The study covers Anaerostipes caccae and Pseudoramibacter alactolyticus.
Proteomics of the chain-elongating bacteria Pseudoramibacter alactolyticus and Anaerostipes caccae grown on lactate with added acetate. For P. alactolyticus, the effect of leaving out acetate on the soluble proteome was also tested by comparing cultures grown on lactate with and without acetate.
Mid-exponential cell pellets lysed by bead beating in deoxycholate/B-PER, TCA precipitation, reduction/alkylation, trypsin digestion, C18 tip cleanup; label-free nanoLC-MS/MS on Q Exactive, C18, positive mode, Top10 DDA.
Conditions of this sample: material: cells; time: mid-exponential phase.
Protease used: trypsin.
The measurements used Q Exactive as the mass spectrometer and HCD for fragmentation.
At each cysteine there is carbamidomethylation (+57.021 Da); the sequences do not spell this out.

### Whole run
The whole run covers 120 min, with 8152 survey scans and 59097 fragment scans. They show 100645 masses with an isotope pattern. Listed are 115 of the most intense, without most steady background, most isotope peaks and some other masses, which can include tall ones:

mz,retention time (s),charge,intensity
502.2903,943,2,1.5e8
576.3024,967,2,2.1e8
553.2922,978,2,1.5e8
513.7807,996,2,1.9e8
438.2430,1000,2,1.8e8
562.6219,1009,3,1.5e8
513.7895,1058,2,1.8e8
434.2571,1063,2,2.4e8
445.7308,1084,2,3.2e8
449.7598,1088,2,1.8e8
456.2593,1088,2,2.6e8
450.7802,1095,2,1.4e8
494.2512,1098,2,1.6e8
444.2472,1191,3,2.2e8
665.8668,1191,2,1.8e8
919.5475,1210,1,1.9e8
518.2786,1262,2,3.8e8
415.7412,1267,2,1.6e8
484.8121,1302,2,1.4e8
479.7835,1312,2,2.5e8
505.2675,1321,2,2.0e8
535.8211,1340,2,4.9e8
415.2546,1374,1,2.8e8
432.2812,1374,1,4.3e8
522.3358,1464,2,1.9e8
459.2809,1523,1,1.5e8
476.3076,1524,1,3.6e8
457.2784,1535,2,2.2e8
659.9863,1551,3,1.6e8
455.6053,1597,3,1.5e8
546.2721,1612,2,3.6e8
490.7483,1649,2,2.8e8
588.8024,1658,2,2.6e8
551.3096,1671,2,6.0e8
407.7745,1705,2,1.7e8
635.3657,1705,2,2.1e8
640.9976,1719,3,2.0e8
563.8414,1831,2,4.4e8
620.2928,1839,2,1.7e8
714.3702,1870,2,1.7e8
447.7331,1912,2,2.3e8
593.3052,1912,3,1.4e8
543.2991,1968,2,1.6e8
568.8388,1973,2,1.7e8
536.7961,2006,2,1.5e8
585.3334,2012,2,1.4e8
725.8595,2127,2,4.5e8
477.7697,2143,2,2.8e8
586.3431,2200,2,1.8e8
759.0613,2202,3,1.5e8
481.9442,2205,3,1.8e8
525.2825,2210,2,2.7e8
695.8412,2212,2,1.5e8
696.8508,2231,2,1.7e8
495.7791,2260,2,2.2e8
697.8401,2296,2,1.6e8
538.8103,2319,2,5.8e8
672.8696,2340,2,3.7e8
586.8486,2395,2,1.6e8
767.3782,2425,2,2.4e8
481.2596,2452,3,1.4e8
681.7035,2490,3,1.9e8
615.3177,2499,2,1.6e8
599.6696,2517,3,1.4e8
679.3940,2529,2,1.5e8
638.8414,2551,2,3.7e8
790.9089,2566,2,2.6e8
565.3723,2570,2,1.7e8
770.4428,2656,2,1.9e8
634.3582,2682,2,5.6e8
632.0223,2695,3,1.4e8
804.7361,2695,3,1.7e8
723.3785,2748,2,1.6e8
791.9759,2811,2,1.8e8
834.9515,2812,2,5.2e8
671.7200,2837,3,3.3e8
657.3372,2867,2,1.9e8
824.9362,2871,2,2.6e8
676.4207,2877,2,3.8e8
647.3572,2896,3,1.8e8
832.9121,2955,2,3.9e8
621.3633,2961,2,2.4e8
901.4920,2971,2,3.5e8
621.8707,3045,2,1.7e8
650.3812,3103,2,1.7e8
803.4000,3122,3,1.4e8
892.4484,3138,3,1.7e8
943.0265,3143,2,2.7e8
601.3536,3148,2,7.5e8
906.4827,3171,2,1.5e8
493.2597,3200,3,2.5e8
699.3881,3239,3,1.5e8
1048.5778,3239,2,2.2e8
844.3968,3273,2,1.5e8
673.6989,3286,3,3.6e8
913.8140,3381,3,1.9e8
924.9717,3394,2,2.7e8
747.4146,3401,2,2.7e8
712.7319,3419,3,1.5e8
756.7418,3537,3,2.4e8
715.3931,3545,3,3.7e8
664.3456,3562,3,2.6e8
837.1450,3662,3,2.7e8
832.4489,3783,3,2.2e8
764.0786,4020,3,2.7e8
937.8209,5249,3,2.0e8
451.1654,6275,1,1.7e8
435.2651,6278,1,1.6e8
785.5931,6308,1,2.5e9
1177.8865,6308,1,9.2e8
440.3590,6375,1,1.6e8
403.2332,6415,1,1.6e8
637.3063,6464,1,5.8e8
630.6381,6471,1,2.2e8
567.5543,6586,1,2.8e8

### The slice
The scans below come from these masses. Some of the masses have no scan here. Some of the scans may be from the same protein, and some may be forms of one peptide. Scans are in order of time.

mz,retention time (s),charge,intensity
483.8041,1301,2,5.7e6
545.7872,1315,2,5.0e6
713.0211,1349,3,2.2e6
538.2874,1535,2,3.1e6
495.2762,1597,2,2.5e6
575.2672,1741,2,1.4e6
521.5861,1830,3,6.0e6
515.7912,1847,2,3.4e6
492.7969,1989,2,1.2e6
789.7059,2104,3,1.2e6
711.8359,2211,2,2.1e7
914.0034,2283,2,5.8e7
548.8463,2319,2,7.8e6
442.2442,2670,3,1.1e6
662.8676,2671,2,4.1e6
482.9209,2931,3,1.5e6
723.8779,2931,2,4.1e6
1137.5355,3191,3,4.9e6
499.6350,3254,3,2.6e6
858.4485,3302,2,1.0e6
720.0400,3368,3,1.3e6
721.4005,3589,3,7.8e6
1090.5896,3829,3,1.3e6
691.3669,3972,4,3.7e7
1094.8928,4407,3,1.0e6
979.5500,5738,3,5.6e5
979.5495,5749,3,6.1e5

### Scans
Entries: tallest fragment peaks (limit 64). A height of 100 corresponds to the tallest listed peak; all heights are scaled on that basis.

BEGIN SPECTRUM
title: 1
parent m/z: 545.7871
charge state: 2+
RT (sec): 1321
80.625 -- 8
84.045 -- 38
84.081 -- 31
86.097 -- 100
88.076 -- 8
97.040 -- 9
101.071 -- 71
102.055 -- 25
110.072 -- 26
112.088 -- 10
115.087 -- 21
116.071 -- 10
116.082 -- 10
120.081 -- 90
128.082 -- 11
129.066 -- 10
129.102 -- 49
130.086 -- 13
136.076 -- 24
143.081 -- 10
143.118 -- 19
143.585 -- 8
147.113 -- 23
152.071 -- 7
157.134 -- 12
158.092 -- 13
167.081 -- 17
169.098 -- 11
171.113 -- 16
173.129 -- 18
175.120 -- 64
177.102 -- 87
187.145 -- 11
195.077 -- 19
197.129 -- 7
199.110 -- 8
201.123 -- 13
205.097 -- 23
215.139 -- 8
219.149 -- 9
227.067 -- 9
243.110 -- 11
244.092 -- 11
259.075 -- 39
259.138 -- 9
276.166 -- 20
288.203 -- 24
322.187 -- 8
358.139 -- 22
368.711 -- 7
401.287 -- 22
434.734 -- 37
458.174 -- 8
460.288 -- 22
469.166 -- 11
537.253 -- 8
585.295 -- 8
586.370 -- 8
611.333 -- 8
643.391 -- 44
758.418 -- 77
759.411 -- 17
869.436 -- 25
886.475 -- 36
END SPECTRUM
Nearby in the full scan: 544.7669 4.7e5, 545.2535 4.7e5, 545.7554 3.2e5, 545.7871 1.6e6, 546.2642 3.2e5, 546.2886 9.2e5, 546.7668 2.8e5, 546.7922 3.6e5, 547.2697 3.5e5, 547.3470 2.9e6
ID: GFQDGGQIIR 99%
Protein: Xanthine phosphoribosyltransferase (xpt, B0MFA6, Anaerostipes caccae)
Peak annotations: 175.120: y1 | 288.203: y2 | 401.287: y3 | 586.370: y5 | 643.391: y6 | 758.418: y7 | 886.475: y8 | 205.097: b2 | 158.092: y1-17 | 434.734: y8-18^2 | 177.102: a2 | 243.110: int(GGQ) | 244.092: int(QD) | 358.139: int(QDGG) | 84.045: Q-17 immonium | 86.097: L/I immonium | 101.071: Q immonium | 112.088: R-17 immonium | 120.081: F immonium

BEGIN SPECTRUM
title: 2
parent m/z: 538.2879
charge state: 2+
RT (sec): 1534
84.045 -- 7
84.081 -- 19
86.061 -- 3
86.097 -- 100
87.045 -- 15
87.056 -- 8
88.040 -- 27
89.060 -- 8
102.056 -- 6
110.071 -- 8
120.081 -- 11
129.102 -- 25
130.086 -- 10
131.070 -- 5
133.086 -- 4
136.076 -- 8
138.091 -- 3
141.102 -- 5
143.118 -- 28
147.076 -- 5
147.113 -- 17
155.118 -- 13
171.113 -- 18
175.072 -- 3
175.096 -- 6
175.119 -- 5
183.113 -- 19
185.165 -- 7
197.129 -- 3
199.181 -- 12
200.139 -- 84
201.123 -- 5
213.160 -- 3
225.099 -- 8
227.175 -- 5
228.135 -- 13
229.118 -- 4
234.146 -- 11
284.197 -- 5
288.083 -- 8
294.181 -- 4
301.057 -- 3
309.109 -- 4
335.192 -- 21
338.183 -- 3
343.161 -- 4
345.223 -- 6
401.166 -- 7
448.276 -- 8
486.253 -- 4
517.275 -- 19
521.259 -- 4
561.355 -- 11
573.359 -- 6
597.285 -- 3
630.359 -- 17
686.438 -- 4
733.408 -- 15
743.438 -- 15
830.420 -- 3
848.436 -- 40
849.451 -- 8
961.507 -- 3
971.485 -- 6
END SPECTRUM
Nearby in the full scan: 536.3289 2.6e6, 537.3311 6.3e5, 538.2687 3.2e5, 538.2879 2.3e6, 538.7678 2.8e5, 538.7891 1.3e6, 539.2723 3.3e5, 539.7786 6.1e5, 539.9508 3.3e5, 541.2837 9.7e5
ID: NLDGDLLTSK 99%
Protein: Xanthine phosphoribosyltransferase (xpt, B0MFA6, Anaerostipes caccae)
Peak annotations: 147.113: y1 | 234.146: y2 | 335.192: y3 | 448.276: y4 | 561.355: y5 | 733.408: y7 | 848.436: y8 | 228.135: b2 | 343.161: b3 | 129.102: y1-18 | 130.086: y1-17 | 830.420: y8-18 | 87.056: a1 | 200.139: a2 | 199.181: int(LL-28) | 201.123: int(LD-28) | 227.175: int(LL) | 229.118: int(LD) | 288.083: int(DGD) | 401.166: int(LDGD) | 84.081: K-17 immonium | 86.097: L/I immonium | 88.040: D immonium

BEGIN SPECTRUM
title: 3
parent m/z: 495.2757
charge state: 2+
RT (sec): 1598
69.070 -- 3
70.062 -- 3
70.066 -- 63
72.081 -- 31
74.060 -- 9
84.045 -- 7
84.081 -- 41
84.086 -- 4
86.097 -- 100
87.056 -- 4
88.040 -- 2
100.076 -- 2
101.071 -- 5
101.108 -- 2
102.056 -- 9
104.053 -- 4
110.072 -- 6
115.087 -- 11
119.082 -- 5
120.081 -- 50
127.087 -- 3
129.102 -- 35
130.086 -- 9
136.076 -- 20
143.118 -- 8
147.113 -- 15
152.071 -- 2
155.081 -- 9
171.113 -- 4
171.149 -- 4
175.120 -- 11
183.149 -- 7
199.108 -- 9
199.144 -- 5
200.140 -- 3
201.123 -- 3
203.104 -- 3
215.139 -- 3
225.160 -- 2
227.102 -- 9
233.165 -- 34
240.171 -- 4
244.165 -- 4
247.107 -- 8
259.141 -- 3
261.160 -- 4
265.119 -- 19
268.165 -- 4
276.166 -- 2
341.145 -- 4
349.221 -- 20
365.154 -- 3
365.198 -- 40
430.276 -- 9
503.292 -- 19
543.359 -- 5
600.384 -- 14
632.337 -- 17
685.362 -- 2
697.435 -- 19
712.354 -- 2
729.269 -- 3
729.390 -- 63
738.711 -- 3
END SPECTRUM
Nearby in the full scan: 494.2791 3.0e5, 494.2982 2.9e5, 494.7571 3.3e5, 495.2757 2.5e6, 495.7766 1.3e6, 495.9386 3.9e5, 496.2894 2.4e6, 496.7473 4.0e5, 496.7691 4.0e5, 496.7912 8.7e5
ID: LFPENITR 95%
Protein: Xanthine phosphoribosyltransferase (xpt, B0MFA6, Anaerostipes caccae)
Peak annotations: 175.120: y1 | 276.166: y2 | 503.292: y4 | 632.337: y5 | 729.390: y6 | 365.198: y6^2 | 261.160: b2 | 259.141: y2-17 | 233.165: a2 | 199.108: int(PE-28) | 215.139: int(IT) | 227.102: int(PE) | 341.145: int(PEN) | 70.066: P immonium | 74.060: T immonium | 84.045: E-18 immonium | 86.097: L/I immonium | 87.056: N immonium | 102.056: E immonium | 120.081: F immonium

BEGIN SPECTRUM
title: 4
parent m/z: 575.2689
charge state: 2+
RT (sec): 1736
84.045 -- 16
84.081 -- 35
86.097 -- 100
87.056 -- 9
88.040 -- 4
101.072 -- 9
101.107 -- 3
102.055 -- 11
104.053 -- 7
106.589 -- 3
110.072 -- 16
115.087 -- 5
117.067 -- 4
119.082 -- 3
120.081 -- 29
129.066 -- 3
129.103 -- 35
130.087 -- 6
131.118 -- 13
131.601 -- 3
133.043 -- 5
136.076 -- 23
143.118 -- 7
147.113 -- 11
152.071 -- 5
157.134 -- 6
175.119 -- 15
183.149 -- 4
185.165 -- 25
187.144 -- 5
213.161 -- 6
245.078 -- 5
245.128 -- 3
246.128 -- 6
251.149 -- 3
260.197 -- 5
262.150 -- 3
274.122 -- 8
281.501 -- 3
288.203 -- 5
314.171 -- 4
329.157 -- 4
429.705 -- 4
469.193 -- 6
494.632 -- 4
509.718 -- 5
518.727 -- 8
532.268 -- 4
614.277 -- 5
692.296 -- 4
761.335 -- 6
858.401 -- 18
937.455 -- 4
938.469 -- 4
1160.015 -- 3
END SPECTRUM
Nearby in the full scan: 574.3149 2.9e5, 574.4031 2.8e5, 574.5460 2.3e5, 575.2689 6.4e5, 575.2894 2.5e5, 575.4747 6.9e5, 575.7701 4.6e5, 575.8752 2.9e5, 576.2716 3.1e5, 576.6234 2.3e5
ID: no peptide assigned

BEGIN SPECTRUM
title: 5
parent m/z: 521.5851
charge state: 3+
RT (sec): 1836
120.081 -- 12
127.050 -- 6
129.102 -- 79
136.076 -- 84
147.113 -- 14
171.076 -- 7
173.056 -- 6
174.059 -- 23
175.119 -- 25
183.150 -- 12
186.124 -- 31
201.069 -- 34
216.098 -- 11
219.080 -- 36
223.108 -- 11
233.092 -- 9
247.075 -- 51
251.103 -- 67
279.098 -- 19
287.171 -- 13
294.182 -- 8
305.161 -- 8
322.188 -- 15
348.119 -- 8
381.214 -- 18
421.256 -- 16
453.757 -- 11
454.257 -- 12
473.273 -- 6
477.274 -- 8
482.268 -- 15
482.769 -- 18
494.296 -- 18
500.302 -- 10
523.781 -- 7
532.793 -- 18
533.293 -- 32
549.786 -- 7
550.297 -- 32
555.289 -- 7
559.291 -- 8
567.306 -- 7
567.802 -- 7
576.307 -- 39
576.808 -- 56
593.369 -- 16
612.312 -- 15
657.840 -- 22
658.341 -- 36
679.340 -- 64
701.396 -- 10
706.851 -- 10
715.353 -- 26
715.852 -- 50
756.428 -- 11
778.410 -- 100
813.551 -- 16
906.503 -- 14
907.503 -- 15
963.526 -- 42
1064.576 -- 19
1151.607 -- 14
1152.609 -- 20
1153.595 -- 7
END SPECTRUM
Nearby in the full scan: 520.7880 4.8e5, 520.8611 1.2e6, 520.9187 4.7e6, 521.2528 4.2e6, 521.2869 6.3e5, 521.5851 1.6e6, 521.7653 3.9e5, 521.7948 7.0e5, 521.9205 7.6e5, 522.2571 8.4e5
ID: unknown

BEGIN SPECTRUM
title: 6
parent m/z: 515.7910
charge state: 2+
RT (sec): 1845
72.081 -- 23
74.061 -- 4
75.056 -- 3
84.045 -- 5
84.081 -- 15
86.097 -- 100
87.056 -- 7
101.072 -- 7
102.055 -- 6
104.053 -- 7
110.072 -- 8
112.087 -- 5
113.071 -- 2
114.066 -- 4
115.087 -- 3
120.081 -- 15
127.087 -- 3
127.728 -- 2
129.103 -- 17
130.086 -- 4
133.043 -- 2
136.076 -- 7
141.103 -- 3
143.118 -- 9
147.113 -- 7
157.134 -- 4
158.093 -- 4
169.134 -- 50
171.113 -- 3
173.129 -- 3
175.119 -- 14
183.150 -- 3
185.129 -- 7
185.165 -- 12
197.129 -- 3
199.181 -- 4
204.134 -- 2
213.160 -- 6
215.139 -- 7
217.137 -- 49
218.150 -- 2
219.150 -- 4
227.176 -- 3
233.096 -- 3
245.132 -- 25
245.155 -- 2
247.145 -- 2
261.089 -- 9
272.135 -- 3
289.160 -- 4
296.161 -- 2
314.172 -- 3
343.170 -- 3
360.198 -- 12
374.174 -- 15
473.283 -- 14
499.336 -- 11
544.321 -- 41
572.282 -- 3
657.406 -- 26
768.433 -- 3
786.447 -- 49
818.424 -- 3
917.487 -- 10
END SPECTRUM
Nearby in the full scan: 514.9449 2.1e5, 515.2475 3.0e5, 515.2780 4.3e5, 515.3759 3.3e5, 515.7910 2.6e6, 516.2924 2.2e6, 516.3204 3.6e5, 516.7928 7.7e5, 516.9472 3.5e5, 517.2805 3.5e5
ID: LMEIALANR 99%
Protein: FCD domain protein (ANACAC_02862, B0MHA0, Anaerostipes caccae)
Peak annotations: 175.119: y1 | 289.160: y2 | 360.198: y3 | 473.283: y4 | 544.321: y5 | 657.406: y6 | 786.447: y7 | 917.487: y8 | 245.132: b2 | 374.174: b3 | 158.093: y1-17 | 272.135: y2-17 | 343.170: y3-17 | 768.433: y7-18 | 217.137: a2 | 157.134: int(IA-28) | 185.129: int(IA) | 233.096: int(ME-28) | 261.089: int(ME) | 296.161: int(EIA-18) | 314.172: int(EIA) | 84.045: E-18 immonium | 86.097: L/I immonium | 87.056: N immonium | 102.055: E immonium | 104.053: M immonium | 112.087: R-17 immonium

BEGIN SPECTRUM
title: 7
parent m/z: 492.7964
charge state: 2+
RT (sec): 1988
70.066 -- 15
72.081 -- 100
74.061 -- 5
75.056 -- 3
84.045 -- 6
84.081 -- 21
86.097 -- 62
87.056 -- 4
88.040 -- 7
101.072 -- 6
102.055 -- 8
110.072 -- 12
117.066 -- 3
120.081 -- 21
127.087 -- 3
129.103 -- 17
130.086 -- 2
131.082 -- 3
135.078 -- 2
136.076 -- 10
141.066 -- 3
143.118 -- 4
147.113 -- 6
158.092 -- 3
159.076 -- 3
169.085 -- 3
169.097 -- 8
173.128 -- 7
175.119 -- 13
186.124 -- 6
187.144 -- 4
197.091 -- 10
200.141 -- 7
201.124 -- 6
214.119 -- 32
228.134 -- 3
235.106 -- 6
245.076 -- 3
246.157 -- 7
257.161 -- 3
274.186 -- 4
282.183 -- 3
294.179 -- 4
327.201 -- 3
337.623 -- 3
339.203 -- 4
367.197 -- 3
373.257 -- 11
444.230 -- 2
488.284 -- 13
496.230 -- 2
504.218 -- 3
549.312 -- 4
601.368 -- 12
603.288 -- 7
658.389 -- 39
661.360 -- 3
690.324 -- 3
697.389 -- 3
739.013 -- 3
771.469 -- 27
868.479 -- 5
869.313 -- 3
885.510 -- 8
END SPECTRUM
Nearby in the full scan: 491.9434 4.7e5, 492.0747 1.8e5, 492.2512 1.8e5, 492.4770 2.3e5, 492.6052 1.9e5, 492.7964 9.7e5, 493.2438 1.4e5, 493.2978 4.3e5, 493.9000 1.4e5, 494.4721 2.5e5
ID: VNLGLDVVR 99%
Protein: 4-diphosphocytidyl-2-C-methyl-D-erythritol kinase (ispE, B0MH99, Anaerostipes caccae)
Peak annotations: 175.119: y1 | 274.186: y2 | 373.257: y3 | 488.284: y4 | 601.368: y5 | 658.389: y6 | 771.469: y7 | 885.510: y8 | 214.119: b2 | 327.201: b3 | 158.092: y1-17 | 257.161: y2-17 | 868.479: y8-17 | 197.091: b2-17 | 367.197: b4-17 | 186.124: a2 | 200.141: int(NL-28) | 228.134: int(NL) | 72.081: V immonium | 86.097: L/I immonium | 87.056: N immonium | 88.040: D immonium

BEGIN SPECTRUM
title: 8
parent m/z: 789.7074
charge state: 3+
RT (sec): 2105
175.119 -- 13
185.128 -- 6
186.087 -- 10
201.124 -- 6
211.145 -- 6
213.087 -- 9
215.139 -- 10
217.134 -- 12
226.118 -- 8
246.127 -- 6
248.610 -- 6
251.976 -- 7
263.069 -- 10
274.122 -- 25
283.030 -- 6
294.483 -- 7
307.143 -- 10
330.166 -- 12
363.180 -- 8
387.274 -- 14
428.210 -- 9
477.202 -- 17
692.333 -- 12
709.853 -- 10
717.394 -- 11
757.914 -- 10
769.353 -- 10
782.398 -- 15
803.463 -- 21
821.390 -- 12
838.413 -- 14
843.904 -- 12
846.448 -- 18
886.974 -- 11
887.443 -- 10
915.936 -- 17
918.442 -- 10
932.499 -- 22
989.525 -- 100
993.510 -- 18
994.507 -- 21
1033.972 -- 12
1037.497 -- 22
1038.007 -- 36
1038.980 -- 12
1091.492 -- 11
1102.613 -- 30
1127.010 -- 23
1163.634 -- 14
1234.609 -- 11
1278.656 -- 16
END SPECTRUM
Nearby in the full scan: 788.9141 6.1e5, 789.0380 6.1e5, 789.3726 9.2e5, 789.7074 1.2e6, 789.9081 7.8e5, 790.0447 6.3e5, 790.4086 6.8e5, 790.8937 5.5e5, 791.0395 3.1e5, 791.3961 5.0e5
ID: IADCDVEFHDAVFEATQNKR with an M+2 precursor 90%
Protein: FCD domain protein (ANACAC_02862, B0MHA0, Anaerostipes caccae)
Peak annotations: 175.119: y1 | 717.394: y6 | 846.448: y7 | 993.510: y8 | 1163.634: y10 | 1278.656: y11 | 185.128: b2 | 887.443: y15-17^2 | 994.507: y8+i

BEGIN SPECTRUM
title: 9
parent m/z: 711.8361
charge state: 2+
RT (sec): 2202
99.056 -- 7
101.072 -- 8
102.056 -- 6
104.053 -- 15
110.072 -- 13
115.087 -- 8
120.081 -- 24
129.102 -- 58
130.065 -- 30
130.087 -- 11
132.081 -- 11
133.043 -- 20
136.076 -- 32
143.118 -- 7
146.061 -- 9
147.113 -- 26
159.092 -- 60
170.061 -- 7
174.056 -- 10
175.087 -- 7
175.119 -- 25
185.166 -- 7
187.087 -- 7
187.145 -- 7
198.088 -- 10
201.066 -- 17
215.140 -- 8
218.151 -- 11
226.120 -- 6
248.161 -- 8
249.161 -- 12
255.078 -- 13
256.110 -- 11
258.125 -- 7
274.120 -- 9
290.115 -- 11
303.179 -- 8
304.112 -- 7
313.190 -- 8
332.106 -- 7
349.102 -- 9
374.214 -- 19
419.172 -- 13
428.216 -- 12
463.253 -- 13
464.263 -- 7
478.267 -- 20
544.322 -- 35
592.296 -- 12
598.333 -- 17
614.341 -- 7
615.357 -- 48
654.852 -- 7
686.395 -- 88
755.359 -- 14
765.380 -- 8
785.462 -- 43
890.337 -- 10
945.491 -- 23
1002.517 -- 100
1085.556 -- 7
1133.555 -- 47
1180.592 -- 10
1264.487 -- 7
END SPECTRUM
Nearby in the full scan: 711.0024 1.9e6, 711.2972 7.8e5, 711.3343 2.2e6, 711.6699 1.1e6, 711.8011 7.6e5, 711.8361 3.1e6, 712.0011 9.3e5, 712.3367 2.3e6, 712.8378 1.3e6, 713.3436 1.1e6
ID: unknown

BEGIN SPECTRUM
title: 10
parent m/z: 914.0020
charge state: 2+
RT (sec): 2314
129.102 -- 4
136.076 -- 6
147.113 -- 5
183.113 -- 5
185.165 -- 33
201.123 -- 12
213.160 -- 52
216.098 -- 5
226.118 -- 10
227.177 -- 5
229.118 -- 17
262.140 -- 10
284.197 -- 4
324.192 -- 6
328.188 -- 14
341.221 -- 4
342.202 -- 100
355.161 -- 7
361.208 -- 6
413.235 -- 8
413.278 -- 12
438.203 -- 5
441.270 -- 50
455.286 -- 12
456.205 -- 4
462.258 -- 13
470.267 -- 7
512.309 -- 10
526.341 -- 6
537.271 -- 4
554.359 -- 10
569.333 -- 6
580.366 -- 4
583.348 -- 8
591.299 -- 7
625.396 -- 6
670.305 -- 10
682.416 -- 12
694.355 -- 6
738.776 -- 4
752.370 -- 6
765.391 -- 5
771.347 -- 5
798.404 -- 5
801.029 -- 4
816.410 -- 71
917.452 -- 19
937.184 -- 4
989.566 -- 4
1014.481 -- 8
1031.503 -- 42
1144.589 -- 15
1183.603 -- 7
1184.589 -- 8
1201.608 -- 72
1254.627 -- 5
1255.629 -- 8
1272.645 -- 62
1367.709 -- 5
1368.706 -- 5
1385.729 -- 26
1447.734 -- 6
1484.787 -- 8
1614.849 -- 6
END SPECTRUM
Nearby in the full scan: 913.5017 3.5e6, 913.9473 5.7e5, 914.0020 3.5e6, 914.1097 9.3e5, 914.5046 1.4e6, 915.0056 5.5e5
ID: LVEVIAGINTPQETVDK with an M+1 precursor 90%
Protein: 3-hydroxybutyryl-CoA dehydrogenase (ANACAC_00254, B0M9N2, Anaerostipes caccae)
Peak annotations: 147.113: y1 | 262.140: y2 | 361.208: y3 | 462.258: y4 | 591.299: y5 | 816.410: y7 | 917.452: y8 | 1031.503: y9 | 1144.589: y10 | 1201.608: y11 | 1272.645: y12 | 1385.729: y13 | 1484.787: y14 | 213.160: b2 | 342.202: b3 | 441.270: b4 | 554.359: b5 | 625.396: b6 | 682.416: b7 | 129.102: y1-18 | 798.404: y7-18 | 1014.481: y9-17 | 1183.603: y11-18 | 1184.589: y11-17 | 1254.627: y12-18 | 1255.629: y12-17 | 1367.709: y13-18 | 1368.706: y13-17 | 324.192: b3-18 | 185.165: a2 | 413.278: a4 | 183.113: int(TV-18) | 201.123: int(TV) | 216.098: int(NT) | 226.118: int(PQ) | 229.118: int(VE) | 284.197: int(VIA) | 328.188: int(VEV) | 341.221: int(VIAG) | 355.161: int(PQE) | 670.305: int(PQETVD)

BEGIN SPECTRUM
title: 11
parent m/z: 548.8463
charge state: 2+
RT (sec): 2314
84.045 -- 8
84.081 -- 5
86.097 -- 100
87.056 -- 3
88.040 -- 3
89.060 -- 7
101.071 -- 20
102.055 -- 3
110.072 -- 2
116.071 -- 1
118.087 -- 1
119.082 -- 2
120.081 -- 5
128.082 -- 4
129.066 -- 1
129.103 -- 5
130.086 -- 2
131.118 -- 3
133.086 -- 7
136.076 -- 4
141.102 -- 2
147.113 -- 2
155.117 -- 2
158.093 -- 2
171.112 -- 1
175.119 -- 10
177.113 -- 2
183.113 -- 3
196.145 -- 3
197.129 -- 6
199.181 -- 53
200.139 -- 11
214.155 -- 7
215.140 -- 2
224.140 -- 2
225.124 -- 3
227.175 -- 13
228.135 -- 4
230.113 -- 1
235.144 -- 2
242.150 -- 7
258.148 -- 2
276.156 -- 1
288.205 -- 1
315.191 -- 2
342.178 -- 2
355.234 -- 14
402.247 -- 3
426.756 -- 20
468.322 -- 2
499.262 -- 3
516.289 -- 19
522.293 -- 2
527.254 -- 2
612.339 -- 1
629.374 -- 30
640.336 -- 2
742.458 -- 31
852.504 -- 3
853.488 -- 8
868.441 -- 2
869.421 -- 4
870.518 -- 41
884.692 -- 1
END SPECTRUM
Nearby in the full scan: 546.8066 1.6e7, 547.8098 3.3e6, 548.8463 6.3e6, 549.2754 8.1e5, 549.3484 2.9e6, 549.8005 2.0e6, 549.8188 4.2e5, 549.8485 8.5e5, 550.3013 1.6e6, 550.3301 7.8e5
ID: LIQIINNLR 99%
Protein: FCD domain protein (ANACAC_02862, B0MHA0, Anaerostipes caccae)
Peak annotations: 175.119: y1 | 288.205: y2 | 402.247: y3 | 516.289: y4 | 629.374: y5 | 315.191: y5^2 | 742.458: y6 | 870.518: y7 | 227.175: b2 | 355.234: b3 | 468.322: b4 | 158.093: y1-17 | 499.262: y4-17 | 853.488: y7-17 | 199.181: a2 | 200.139: int(IN-28) | 214.155: int(IQ-28) | 228.135: int(IN) | 242.150: int(IQ) | 342.178: int(INN) | 84.045: Q-17 immonium | 86.097: L/I immonium | 87.056: N immonium | 101.071: Q immonium

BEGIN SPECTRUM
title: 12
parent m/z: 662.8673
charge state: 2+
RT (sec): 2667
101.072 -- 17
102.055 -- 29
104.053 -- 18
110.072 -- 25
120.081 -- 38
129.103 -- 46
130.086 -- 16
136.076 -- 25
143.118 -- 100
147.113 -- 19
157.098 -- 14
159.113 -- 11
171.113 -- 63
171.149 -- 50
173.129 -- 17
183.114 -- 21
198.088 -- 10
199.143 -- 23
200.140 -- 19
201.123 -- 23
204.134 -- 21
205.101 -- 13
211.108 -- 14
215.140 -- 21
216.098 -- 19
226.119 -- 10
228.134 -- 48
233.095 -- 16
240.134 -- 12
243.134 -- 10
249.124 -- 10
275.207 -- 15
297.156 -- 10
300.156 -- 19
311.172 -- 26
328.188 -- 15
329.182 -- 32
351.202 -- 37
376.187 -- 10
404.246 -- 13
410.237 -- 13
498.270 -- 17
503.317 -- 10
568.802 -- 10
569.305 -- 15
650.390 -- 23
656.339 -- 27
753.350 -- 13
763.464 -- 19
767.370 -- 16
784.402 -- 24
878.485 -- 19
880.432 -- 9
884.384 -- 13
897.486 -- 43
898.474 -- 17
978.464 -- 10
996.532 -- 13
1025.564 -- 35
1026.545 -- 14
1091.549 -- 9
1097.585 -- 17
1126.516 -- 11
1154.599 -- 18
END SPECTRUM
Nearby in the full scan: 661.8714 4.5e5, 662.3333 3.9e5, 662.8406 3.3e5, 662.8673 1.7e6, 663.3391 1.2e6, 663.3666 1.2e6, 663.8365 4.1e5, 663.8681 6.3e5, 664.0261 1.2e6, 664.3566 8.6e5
ID: GLEFDIFVEKK 90%
Protein: Xanthine phosphoribosyltransferase (xpt, B0MFA6, Anaerostipes caccae)
Peak annotations: 147.113: y1 | 275.207: y2 | 404.246: y3 | 503.317: y4 | 650.390: y5 | 763.464: y6 | 878.485: y7 | 1025.564: y8 | 1154.599: y9 | 171.113: b2 | 300.156: b3 | 129.103: y1-18 | 130.086: y1-17 | 568.802: y9-18^2 | 569.305: y9-17^2 | 143.118: a2 | 376.187: int(FDI) | 102.055: E immonium | 120.081: F immonium

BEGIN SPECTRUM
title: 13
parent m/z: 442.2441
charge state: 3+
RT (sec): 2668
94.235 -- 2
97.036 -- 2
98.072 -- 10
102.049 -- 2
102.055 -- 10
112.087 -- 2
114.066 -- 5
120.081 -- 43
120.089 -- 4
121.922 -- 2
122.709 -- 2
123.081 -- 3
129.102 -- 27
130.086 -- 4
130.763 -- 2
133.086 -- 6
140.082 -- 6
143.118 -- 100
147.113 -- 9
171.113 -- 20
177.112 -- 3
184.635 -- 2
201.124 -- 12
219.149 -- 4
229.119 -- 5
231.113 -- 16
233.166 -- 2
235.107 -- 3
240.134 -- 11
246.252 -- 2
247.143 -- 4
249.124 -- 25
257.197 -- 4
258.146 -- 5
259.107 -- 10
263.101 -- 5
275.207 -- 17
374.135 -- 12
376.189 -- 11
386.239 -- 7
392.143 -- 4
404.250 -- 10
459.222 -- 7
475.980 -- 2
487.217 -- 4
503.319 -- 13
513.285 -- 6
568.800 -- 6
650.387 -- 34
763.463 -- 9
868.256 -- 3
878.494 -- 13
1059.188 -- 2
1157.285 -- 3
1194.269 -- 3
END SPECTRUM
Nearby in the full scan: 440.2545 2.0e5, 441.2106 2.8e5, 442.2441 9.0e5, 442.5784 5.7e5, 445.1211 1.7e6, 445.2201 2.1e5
Same neutral mass as scan 12, in a different charge state and at about the same time. The peaks in common include that scan's b2, y1, y2, y3, y4, y5, y6 and y7.
ID: GLEFDIFVEKK 99%
Protein: Xanthine phosphoribosyltransferase (xpt, B0MFA6, Anaerostipes caccae)
Peak annotations: 147.113: y1 | 275.207: y2 | 404.250: y3 | 503.319: y4 | 650.387: y5 | 763.463: y6 | 878.494: y7 | 513.285: y8^2 | 171.113: b2 | 129.102: y1-18 | 130.086: y1-17 | 257.197: y2-18 | 386.239: y3-18 | 568.800: y9-18^2 | 143.118: a2 | 201.124: int(DI-28) | 219.149: int(FV-28) | 229.119: int(DI) | 235.107: int(FD-28) | 240.134: int(EK-18) | 247.143: int(FV) | 258.146: int(EK) | 263.101: int(FD) | 374.135: int(EFD-18) | 376.189: int(FDI) | 392.143: int(EFD) | 102.055: E immonium | 120.081: F immonium

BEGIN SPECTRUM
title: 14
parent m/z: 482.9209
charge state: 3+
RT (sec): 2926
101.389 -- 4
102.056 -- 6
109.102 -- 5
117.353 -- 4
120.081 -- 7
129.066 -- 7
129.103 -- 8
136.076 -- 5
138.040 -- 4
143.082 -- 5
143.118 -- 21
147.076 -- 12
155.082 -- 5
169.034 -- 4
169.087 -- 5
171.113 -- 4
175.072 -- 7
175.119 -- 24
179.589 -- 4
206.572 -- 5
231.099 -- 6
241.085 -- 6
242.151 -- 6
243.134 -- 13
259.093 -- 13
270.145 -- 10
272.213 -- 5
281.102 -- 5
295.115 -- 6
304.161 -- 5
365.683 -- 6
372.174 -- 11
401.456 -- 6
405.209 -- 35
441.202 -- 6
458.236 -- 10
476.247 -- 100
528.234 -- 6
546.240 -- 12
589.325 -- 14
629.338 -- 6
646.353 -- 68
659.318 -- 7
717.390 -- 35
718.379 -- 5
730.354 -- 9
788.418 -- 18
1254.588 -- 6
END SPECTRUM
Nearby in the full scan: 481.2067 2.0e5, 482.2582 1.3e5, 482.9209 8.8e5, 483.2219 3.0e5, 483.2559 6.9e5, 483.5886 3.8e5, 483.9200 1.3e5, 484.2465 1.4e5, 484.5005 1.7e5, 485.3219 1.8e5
ID: SSLEELAAGLATER 99%
Protein: FCD domain protein (ANACAC_02862, B0MHA0, Anaerostipes caccae)
Peak annotations: 175.119: y1 | 304.161: y2 | 405.209: y3 | 476.247: y4 | 589.325: y5 | 646.353: y6 | 717.390: y7 | 788.418: y8 | 175.072: b2 | 546.240: b5 | 659.318: b6 | 730.354: b7 | 458.236: y4-18 | 270.145: b3-18 | 528.234: b5-18 | 147.076: a2 | 129.066: int(AG) | 143.082: int(AA) | 143.118: int(GL-28) | 171.113: int(GL) | 231.099: int(TE) | 242.151: int(AGL) | 243.134: int(LE) | 259.093: int(EE) | 372.174: int(LEE) | 102.056: E immonium

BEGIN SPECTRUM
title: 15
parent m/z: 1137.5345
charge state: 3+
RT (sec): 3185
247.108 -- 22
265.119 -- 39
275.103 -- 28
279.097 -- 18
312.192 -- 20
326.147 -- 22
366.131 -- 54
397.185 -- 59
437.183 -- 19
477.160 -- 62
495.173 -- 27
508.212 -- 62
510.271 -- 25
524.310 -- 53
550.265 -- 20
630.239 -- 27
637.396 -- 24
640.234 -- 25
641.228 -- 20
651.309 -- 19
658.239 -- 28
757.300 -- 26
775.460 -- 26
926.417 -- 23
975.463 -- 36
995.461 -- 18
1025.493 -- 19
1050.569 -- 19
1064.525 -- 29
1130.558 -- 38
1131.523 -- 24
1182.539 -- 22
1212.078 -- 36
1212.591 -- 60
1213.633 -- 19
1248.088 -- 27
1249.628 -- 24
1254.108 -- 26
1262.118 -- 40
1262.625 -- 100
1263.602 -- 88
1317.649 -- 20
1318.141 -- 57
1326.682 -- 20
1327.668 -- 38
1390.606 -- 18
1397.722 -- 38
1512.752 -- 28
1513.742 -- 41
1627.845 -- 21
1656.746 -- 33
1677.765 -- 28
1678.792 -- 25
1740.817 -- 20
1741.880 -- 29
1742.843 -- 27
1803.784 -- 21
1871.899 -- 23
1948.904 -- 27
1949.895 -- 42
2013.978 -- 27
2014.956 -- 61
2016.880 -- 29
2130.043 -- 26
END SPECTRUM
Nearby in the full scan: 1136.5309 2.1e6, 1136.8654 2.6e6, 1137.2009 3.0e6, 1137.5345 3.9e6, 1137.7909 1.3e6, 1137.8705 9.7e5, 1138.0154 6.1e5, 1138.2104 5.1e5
ID: unassigned

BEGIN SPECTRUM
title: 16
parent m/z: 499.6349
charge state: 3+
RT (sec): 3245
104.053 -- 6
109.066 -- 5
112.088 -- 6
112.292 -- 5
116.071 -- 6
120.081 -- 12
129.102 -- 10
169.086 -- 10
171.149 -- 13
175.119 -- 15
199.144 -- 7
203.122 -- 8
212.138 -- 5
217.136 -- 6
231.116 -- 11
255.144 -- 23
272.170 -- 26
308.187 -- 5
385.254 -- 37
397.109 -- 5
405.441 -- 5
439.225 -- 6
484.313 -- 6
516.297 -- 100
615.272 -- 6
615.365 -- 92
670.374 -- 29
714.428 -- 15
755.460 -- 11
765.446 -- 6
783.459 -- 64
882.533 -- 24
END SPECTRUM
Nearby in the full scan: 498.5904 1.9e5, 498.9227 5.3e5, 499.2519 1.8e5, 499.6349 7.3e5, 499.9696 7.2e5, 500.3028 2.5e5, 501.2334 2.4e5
ID: KLELEGLVVMIPR 99%
Protein: FCD domain protein (ANACAC_02862, B0MHA0, Anaerostipes caccae)
Peak annotations: 175.119: y1 | 272.170: y2 | 385.254: y3 | 516.297: y4 | 615.365: y5 | 308.187: y5^2 | 714.428: y6 | 484.313: b4 | 670.374: b6 | 783.459: b7 | 882.533: b8 | 255.144: y2-17 | 765.446: b7-18 | 171.149: int(VV-28) | 199.144: int(VV) | 203.122: int(VM-28) | 231.116: int(VM) | 104.053: M immonium | 112.088: R-17 immonium

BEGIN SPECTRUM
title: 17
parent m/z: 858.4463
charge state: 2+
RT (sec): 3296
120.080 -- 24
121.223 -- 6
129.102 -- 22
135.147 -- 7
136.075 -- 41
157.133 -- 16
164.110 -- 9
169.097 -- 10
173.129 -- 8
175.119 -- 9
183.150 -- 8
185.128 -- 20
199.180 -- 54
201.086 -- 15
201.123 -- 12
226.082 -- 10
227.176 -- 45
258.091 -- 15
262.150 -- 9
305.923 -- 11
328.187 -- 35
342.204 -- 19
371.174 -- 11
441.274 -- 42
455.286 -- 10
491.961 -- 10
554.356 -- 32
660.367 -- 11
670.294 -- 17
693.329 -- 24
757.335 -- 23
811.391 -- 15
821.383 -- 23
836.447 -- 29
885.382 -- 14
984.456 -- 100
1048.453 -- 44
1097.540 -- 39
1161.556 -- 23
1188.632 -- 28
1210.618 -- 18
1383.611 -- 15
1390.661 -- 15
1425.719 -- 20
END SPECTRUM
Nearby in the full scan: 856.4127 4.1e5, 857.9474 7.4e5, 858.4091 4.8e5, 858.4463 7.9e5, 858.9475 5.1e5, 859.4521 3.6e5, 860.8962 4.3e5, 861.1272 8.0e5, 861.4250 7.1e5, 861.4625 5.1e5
ID: no confident match

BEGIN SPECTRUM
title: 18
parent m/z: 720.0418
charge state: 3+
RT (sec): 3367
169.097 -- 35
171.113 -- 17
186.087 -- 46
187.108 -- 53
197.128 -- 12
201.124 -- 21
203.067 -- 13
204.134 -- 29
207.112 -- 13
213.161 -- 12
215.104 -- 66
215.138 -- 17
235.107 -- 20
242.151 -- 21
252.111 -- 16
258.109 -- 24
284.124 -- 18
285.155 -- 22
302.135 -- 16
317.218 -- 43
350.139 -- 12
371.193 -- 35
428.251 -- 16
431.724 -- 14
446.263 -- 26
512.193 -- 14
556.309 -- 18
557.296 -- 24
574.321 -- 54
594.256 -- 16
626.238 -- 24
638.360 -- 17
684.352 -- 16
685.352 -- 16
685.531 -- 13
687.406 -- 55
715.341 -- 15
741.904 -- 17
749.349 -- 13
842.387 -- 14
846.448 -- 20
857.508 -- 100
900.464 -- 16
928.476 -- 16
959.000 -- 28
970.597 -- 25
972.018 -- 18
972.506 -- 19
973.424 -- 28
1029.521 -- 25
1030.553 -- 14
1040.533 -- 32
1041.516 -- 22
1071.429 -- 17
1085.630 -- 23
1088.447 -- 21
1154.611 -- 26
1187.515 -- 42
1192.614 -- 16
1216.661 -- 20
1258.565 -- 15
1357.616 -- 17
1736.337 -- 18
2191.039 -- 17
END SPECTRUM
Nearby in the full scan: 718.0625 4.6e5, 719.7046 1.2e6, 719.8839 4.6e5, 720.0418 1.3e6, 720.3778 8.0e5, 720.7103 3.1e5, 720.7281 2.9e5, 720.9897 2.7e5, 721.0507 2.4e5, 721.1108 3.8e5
ID: VDSFLNHQMDIGLLQEIGK with an M+1 precursor 99%
Protein: Xanthine phosphoribosyltransferase (xpt, B0MFA6, Anaerostipes caccae)
Peak annotations: 204.134: y2 | 317.218: y3 | 446.263: y4 | 574.321: y5 | 687.406: y6 | 857.508: y8 | 970.597: y9 | 1085.630: y10 | 1216.661: y11 | 928.476: y16^2 | 972.018: y17^2 | 1029.521: y18^2 | 215.104: b2 | 302.135: b3 | 1187.515: b10 | 594.256: b10^2 | 1357.616: b12 | 428.251: y4-18 | 556.309: y5-18 | 557.296: y5-17 | 846.448: y15-17^2 | 284.124: b3-18 | 187.108: a2 | 171.113: int(IG) | 203.067: int(DS) | 207.112: int(SF-28) | 235.107: int(SF) | 242.151: int(LQ) | 252.111: int(NH) | 258.109: int(QE) | 371.193: int(LQE) | 512.193: int(HQMD)

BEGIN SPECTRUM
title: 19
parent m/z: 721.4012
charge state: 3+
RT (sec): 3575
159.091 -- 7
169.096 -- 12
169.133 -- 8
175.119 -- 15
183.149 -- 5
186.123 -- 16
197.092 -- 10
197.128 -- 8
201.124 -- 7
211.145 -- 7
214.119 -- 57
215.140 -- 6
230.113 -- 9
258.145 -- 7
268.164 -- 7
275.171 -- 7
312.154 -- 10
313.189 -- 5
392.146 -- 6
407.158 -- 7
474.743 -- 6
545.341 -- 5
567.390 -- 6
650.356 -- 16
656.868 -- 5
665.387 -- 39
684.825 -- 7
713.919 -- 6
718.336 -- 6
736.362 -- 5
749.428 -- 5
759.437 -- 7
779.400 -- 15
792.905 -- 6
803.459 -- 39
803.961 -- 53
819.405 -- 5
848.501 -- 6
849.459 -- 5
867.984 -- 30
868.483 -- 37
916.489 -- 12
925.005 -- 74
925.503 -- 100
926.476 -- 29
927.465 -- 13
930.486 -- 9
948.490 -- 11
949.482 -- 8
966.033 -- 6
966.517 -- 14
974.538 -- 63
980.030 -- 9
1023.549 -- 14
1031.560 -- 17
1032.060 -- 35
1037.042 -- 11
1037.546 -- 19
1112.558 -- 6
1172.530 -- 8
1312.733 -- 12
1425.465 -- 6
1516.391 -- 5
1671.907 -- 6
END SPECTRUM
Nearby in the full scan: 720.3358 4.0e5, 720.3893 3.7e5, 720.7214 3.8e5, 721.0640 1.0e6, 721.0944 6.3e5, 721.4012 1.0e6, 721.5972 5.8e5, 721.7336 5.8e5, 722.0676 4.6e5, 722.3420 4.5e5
ID: VNVNEYLPLRDVVFNTLR with an M+1 precursor 99%
Protein: FCD domain protein (ANACAC_02862, B0MHA0, Anaerostipes caccae)
Peak annotations: 175.119: y1 | 650.356: y5 | 749.428: y6 | 848.501: y7 | 665.387: y11^2 | 803.459: y13^2 | 867.984: y14^2 | 925.005: y15^2 | 974.538: y16^2 | 1031.560: y17^2 | 214.119: b2 | 313.189: b3 | 1312.733: y11-17 | 656.868: y11-17^2 | 916.489: y15-17^2 | 966.033: y16-17^2 | 197.092: b2-17 | 186.123: a2 | 183.149: int(LP-28) | 197.128: int(TL-18) | 211.145: int(LP) | 215.140: int(TL) | 407.158: int(NEY) | 803.961: y13^2+i | 868.483: y14^2+i | 925.503: y15^2+i | 1032.060: y17^2+i

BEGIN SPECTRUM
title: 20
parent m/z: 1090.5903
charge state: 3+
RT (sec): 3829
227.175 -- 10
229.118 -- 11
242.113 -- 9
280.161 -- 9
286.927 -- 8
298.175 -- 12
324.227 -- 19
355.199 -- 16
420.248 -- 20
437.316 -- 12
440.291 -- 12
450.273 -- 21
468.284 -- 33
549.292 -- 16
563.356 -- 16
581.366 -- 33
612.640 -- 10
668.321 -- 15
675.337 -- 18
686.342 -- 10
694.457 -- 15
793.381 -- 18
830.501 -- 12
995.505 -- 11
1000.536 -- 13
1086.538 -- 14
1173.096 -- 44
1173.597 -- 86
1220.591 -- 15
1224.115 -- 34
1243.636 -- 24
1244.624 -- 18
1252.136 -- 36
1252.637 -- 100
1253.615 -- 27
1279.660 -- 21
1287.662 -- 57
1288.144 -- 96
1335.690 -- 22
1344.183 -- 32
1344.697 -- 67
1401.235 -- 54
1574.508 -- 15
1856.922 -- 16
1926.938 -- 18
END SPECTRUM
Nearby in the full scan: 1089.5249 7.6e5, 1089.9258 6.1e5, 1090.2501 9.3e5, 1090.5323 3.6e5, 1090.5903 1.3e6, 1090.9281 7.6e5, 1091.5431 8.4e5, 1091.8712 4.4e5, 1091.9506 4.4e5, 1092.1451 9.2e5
ID: not identified

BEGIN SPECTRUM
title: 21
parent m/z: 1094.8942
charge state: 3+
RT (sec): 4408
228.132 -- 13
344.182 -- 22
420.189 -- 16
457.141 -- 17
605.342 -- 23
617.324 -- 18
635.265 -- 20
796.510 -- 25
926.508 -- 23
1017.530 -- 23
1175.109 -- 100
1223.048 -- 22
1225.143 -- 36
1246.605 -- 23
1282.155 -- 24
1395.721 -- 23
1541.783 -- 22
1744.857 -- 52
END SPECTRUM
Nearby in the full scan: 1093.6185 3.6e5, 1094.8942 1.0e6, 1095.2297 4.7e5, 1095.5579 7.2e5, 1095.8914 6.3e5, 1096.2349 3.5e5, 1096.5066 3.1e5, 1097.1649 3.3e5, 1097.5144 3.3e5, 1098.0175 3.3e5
ID: TVYENLDVPGLLSHPDITGMISAIENQDLK 60%; something else 40%
Protein: 4-diphosphocytidyl-2-C-methyl-D-erythritol kinase (ispE, B0MH99, Anaerostipes caccae), if the peptide is right
Peak annotations: 617.324: y5 | 1017.530: y9 | 1175.109: y22^2 | 1282.155: y24^2 | 1395.721: y26^2 | 1541.783: y28^2 | 228.132: int(NL) | 605.342: int(PGLLSH)

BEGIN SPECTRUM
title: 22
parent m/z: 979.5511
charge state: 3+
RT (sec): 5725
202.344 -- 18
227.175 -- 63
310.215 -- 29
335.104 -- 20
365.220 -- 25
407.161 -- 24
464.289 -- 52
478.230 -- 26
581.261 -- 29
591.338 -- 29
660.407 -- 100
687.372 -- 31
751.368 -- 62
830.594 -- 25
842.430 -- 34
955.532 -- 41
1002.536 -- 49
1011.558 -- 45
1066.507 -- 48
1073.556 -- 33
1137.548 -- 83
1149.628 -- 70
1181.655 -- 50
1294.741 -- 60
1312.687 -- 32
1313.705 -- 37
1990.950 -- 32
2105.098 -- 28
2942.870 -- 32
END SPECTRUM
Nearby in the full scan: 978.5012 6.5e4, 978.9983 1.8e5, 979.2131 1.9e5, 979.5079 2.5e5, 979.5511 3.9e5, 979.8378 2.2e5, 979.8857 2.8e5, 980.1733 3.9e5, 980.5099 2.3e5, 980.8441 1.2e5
ID: ILTIEASGIGIATIAAQYFDNIPVVFAK with an M+1 precursor 90%
Protein: Xanthine phosphoribosyltransferase (xpt, B0MFA6, Anaerostipes caccae)
Peak annotations: 365.220: y3 | 464.289: y4 | 660.407: y6 | 1149.628: y10 | 1312.687: y11 | 227.175: b2 | 955.532: b10 | 310.215: b3-18

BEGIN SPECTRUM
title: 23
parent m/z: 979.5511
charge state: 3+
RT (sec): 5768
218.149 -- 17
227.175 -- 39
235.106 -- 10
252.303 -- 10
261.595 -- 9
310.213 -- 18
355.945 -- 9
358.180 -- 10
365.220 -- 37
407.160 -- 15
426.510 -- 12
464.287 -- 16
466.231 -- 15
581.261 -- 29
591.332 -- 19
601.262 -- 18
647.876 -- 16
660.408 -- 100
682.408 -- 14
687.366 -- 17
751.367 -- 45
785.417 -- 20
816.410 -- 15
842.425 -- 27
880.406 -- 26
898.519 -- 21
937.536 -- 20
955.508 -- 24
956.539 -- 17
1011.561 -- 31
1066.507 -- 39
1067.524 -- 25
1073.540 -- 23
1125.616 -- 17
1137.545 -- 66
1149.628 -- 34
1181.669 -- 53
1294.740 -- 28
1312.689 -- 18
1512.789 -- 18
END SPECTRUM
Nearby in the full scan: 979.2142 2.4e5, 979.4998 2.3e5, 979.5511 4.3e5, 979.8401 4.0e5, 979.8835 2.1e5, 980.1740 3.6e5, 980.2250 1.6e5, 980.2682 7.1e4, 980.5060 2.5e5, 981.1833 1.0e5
ID: ILTIEASGIGIATIAAQYFDNIPVVFAK with an M+1 precursor 85%; something else 15%
Protein: Xanthine phosphoribosyltransferase (xpt, B0MFA6, Anaerostipes caccae)
Peak annotations: 218.149: y2 | 365.220: y3 | 464.287: y4 | 660.408: y6 | 1149.628: y10 | 1312.689: y11 | 227.175: b2 | 898.519: b9 | 310.213: b3-18 | 937.536: b10-18

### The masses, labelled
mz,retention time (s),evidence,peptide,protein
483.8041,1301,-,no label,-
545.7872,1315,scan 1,GFQDGGQIIR,xpt
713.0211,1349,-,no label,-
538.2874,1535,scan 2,NLDGDLLTSK,xpt
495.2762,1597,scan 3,LFPENITR,xpt
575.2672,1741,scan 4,no label,-
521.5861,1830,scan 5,no label,-
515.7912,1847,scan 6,LMEIALANR,FCD domain protein (B0MHA0)
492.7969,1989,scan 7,VNLGLDVVR,ispE
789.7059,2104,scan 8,IADCDVEFHDAVFEATQNKR with an M+2 precursor,FCD domain protein (B0MHA0)
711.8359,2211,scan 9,no label,-
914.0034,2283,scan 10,LVEVIAGINTPQETVDK with an M+1 precursor,3-hydroxybutyryl-CoA dehydrogenase (B0M9N2)
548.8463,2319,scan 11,LIQIINNLR,FCD domain protein (B0MHA0)
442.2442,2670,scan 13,GLEFDIFVEKK,xpt
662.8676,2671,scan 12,GLEFDIFVEKK,xpt
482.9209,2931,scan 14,SSLEELAAGLATER,FCD domain protein (B0MHA0)
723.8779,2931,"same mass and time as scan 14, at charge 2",SSLEELAAGLATER,FCD domain protein (B0MHA0)
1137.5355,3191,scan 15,no label,-
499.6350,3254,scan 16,KLELEGLVVMIPR,FCD domain protein (B0MHA0)
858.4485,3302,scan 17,no label,-
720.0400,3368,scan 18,VDSFLNHQMDIGLLQEIGK with an M+1 precursor,xpt
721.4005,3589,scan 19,VNVNEYLPLRDVVFNTLR with an M+1 precursor,FCD domain protein (B0MHA0)
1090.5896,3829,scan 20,no label,-
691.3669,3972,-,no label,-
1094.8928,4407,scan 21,TVYENLDVPGLLSHPDITGMISAIENQDLK (uncertain),"ispE, if the peptide is right"
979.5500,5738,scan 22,ILTIEASGIGIATIAAQYFDNIPVVFAK with an M+1 precursor,xpt
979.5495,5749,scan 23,ILTIEASGIGIATIAAQYFDNIPVVFAK with an M+1 precursor,xpt

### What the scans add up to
- Scans 1, 2, 3, 12, 13, 18, 22 and 23: 6 peptides of Xanthine phosphoribosyltransferase (xpt, B0MFA6, Anaerostipes caccae). These scans cover residues 54-72, 77-112, 118-127, 134-144 and 189-198 of its 223 residues.
- Scans 6, 8, 11, 14, 16 and 19: 6 peptides of FCD domain protein (ANACAC_02862, B0MHA0, Anaerostipes caccae). These scans cover residues 8-25, 39-47, 61-73, 94-107 and 135-163 of its 226 residues.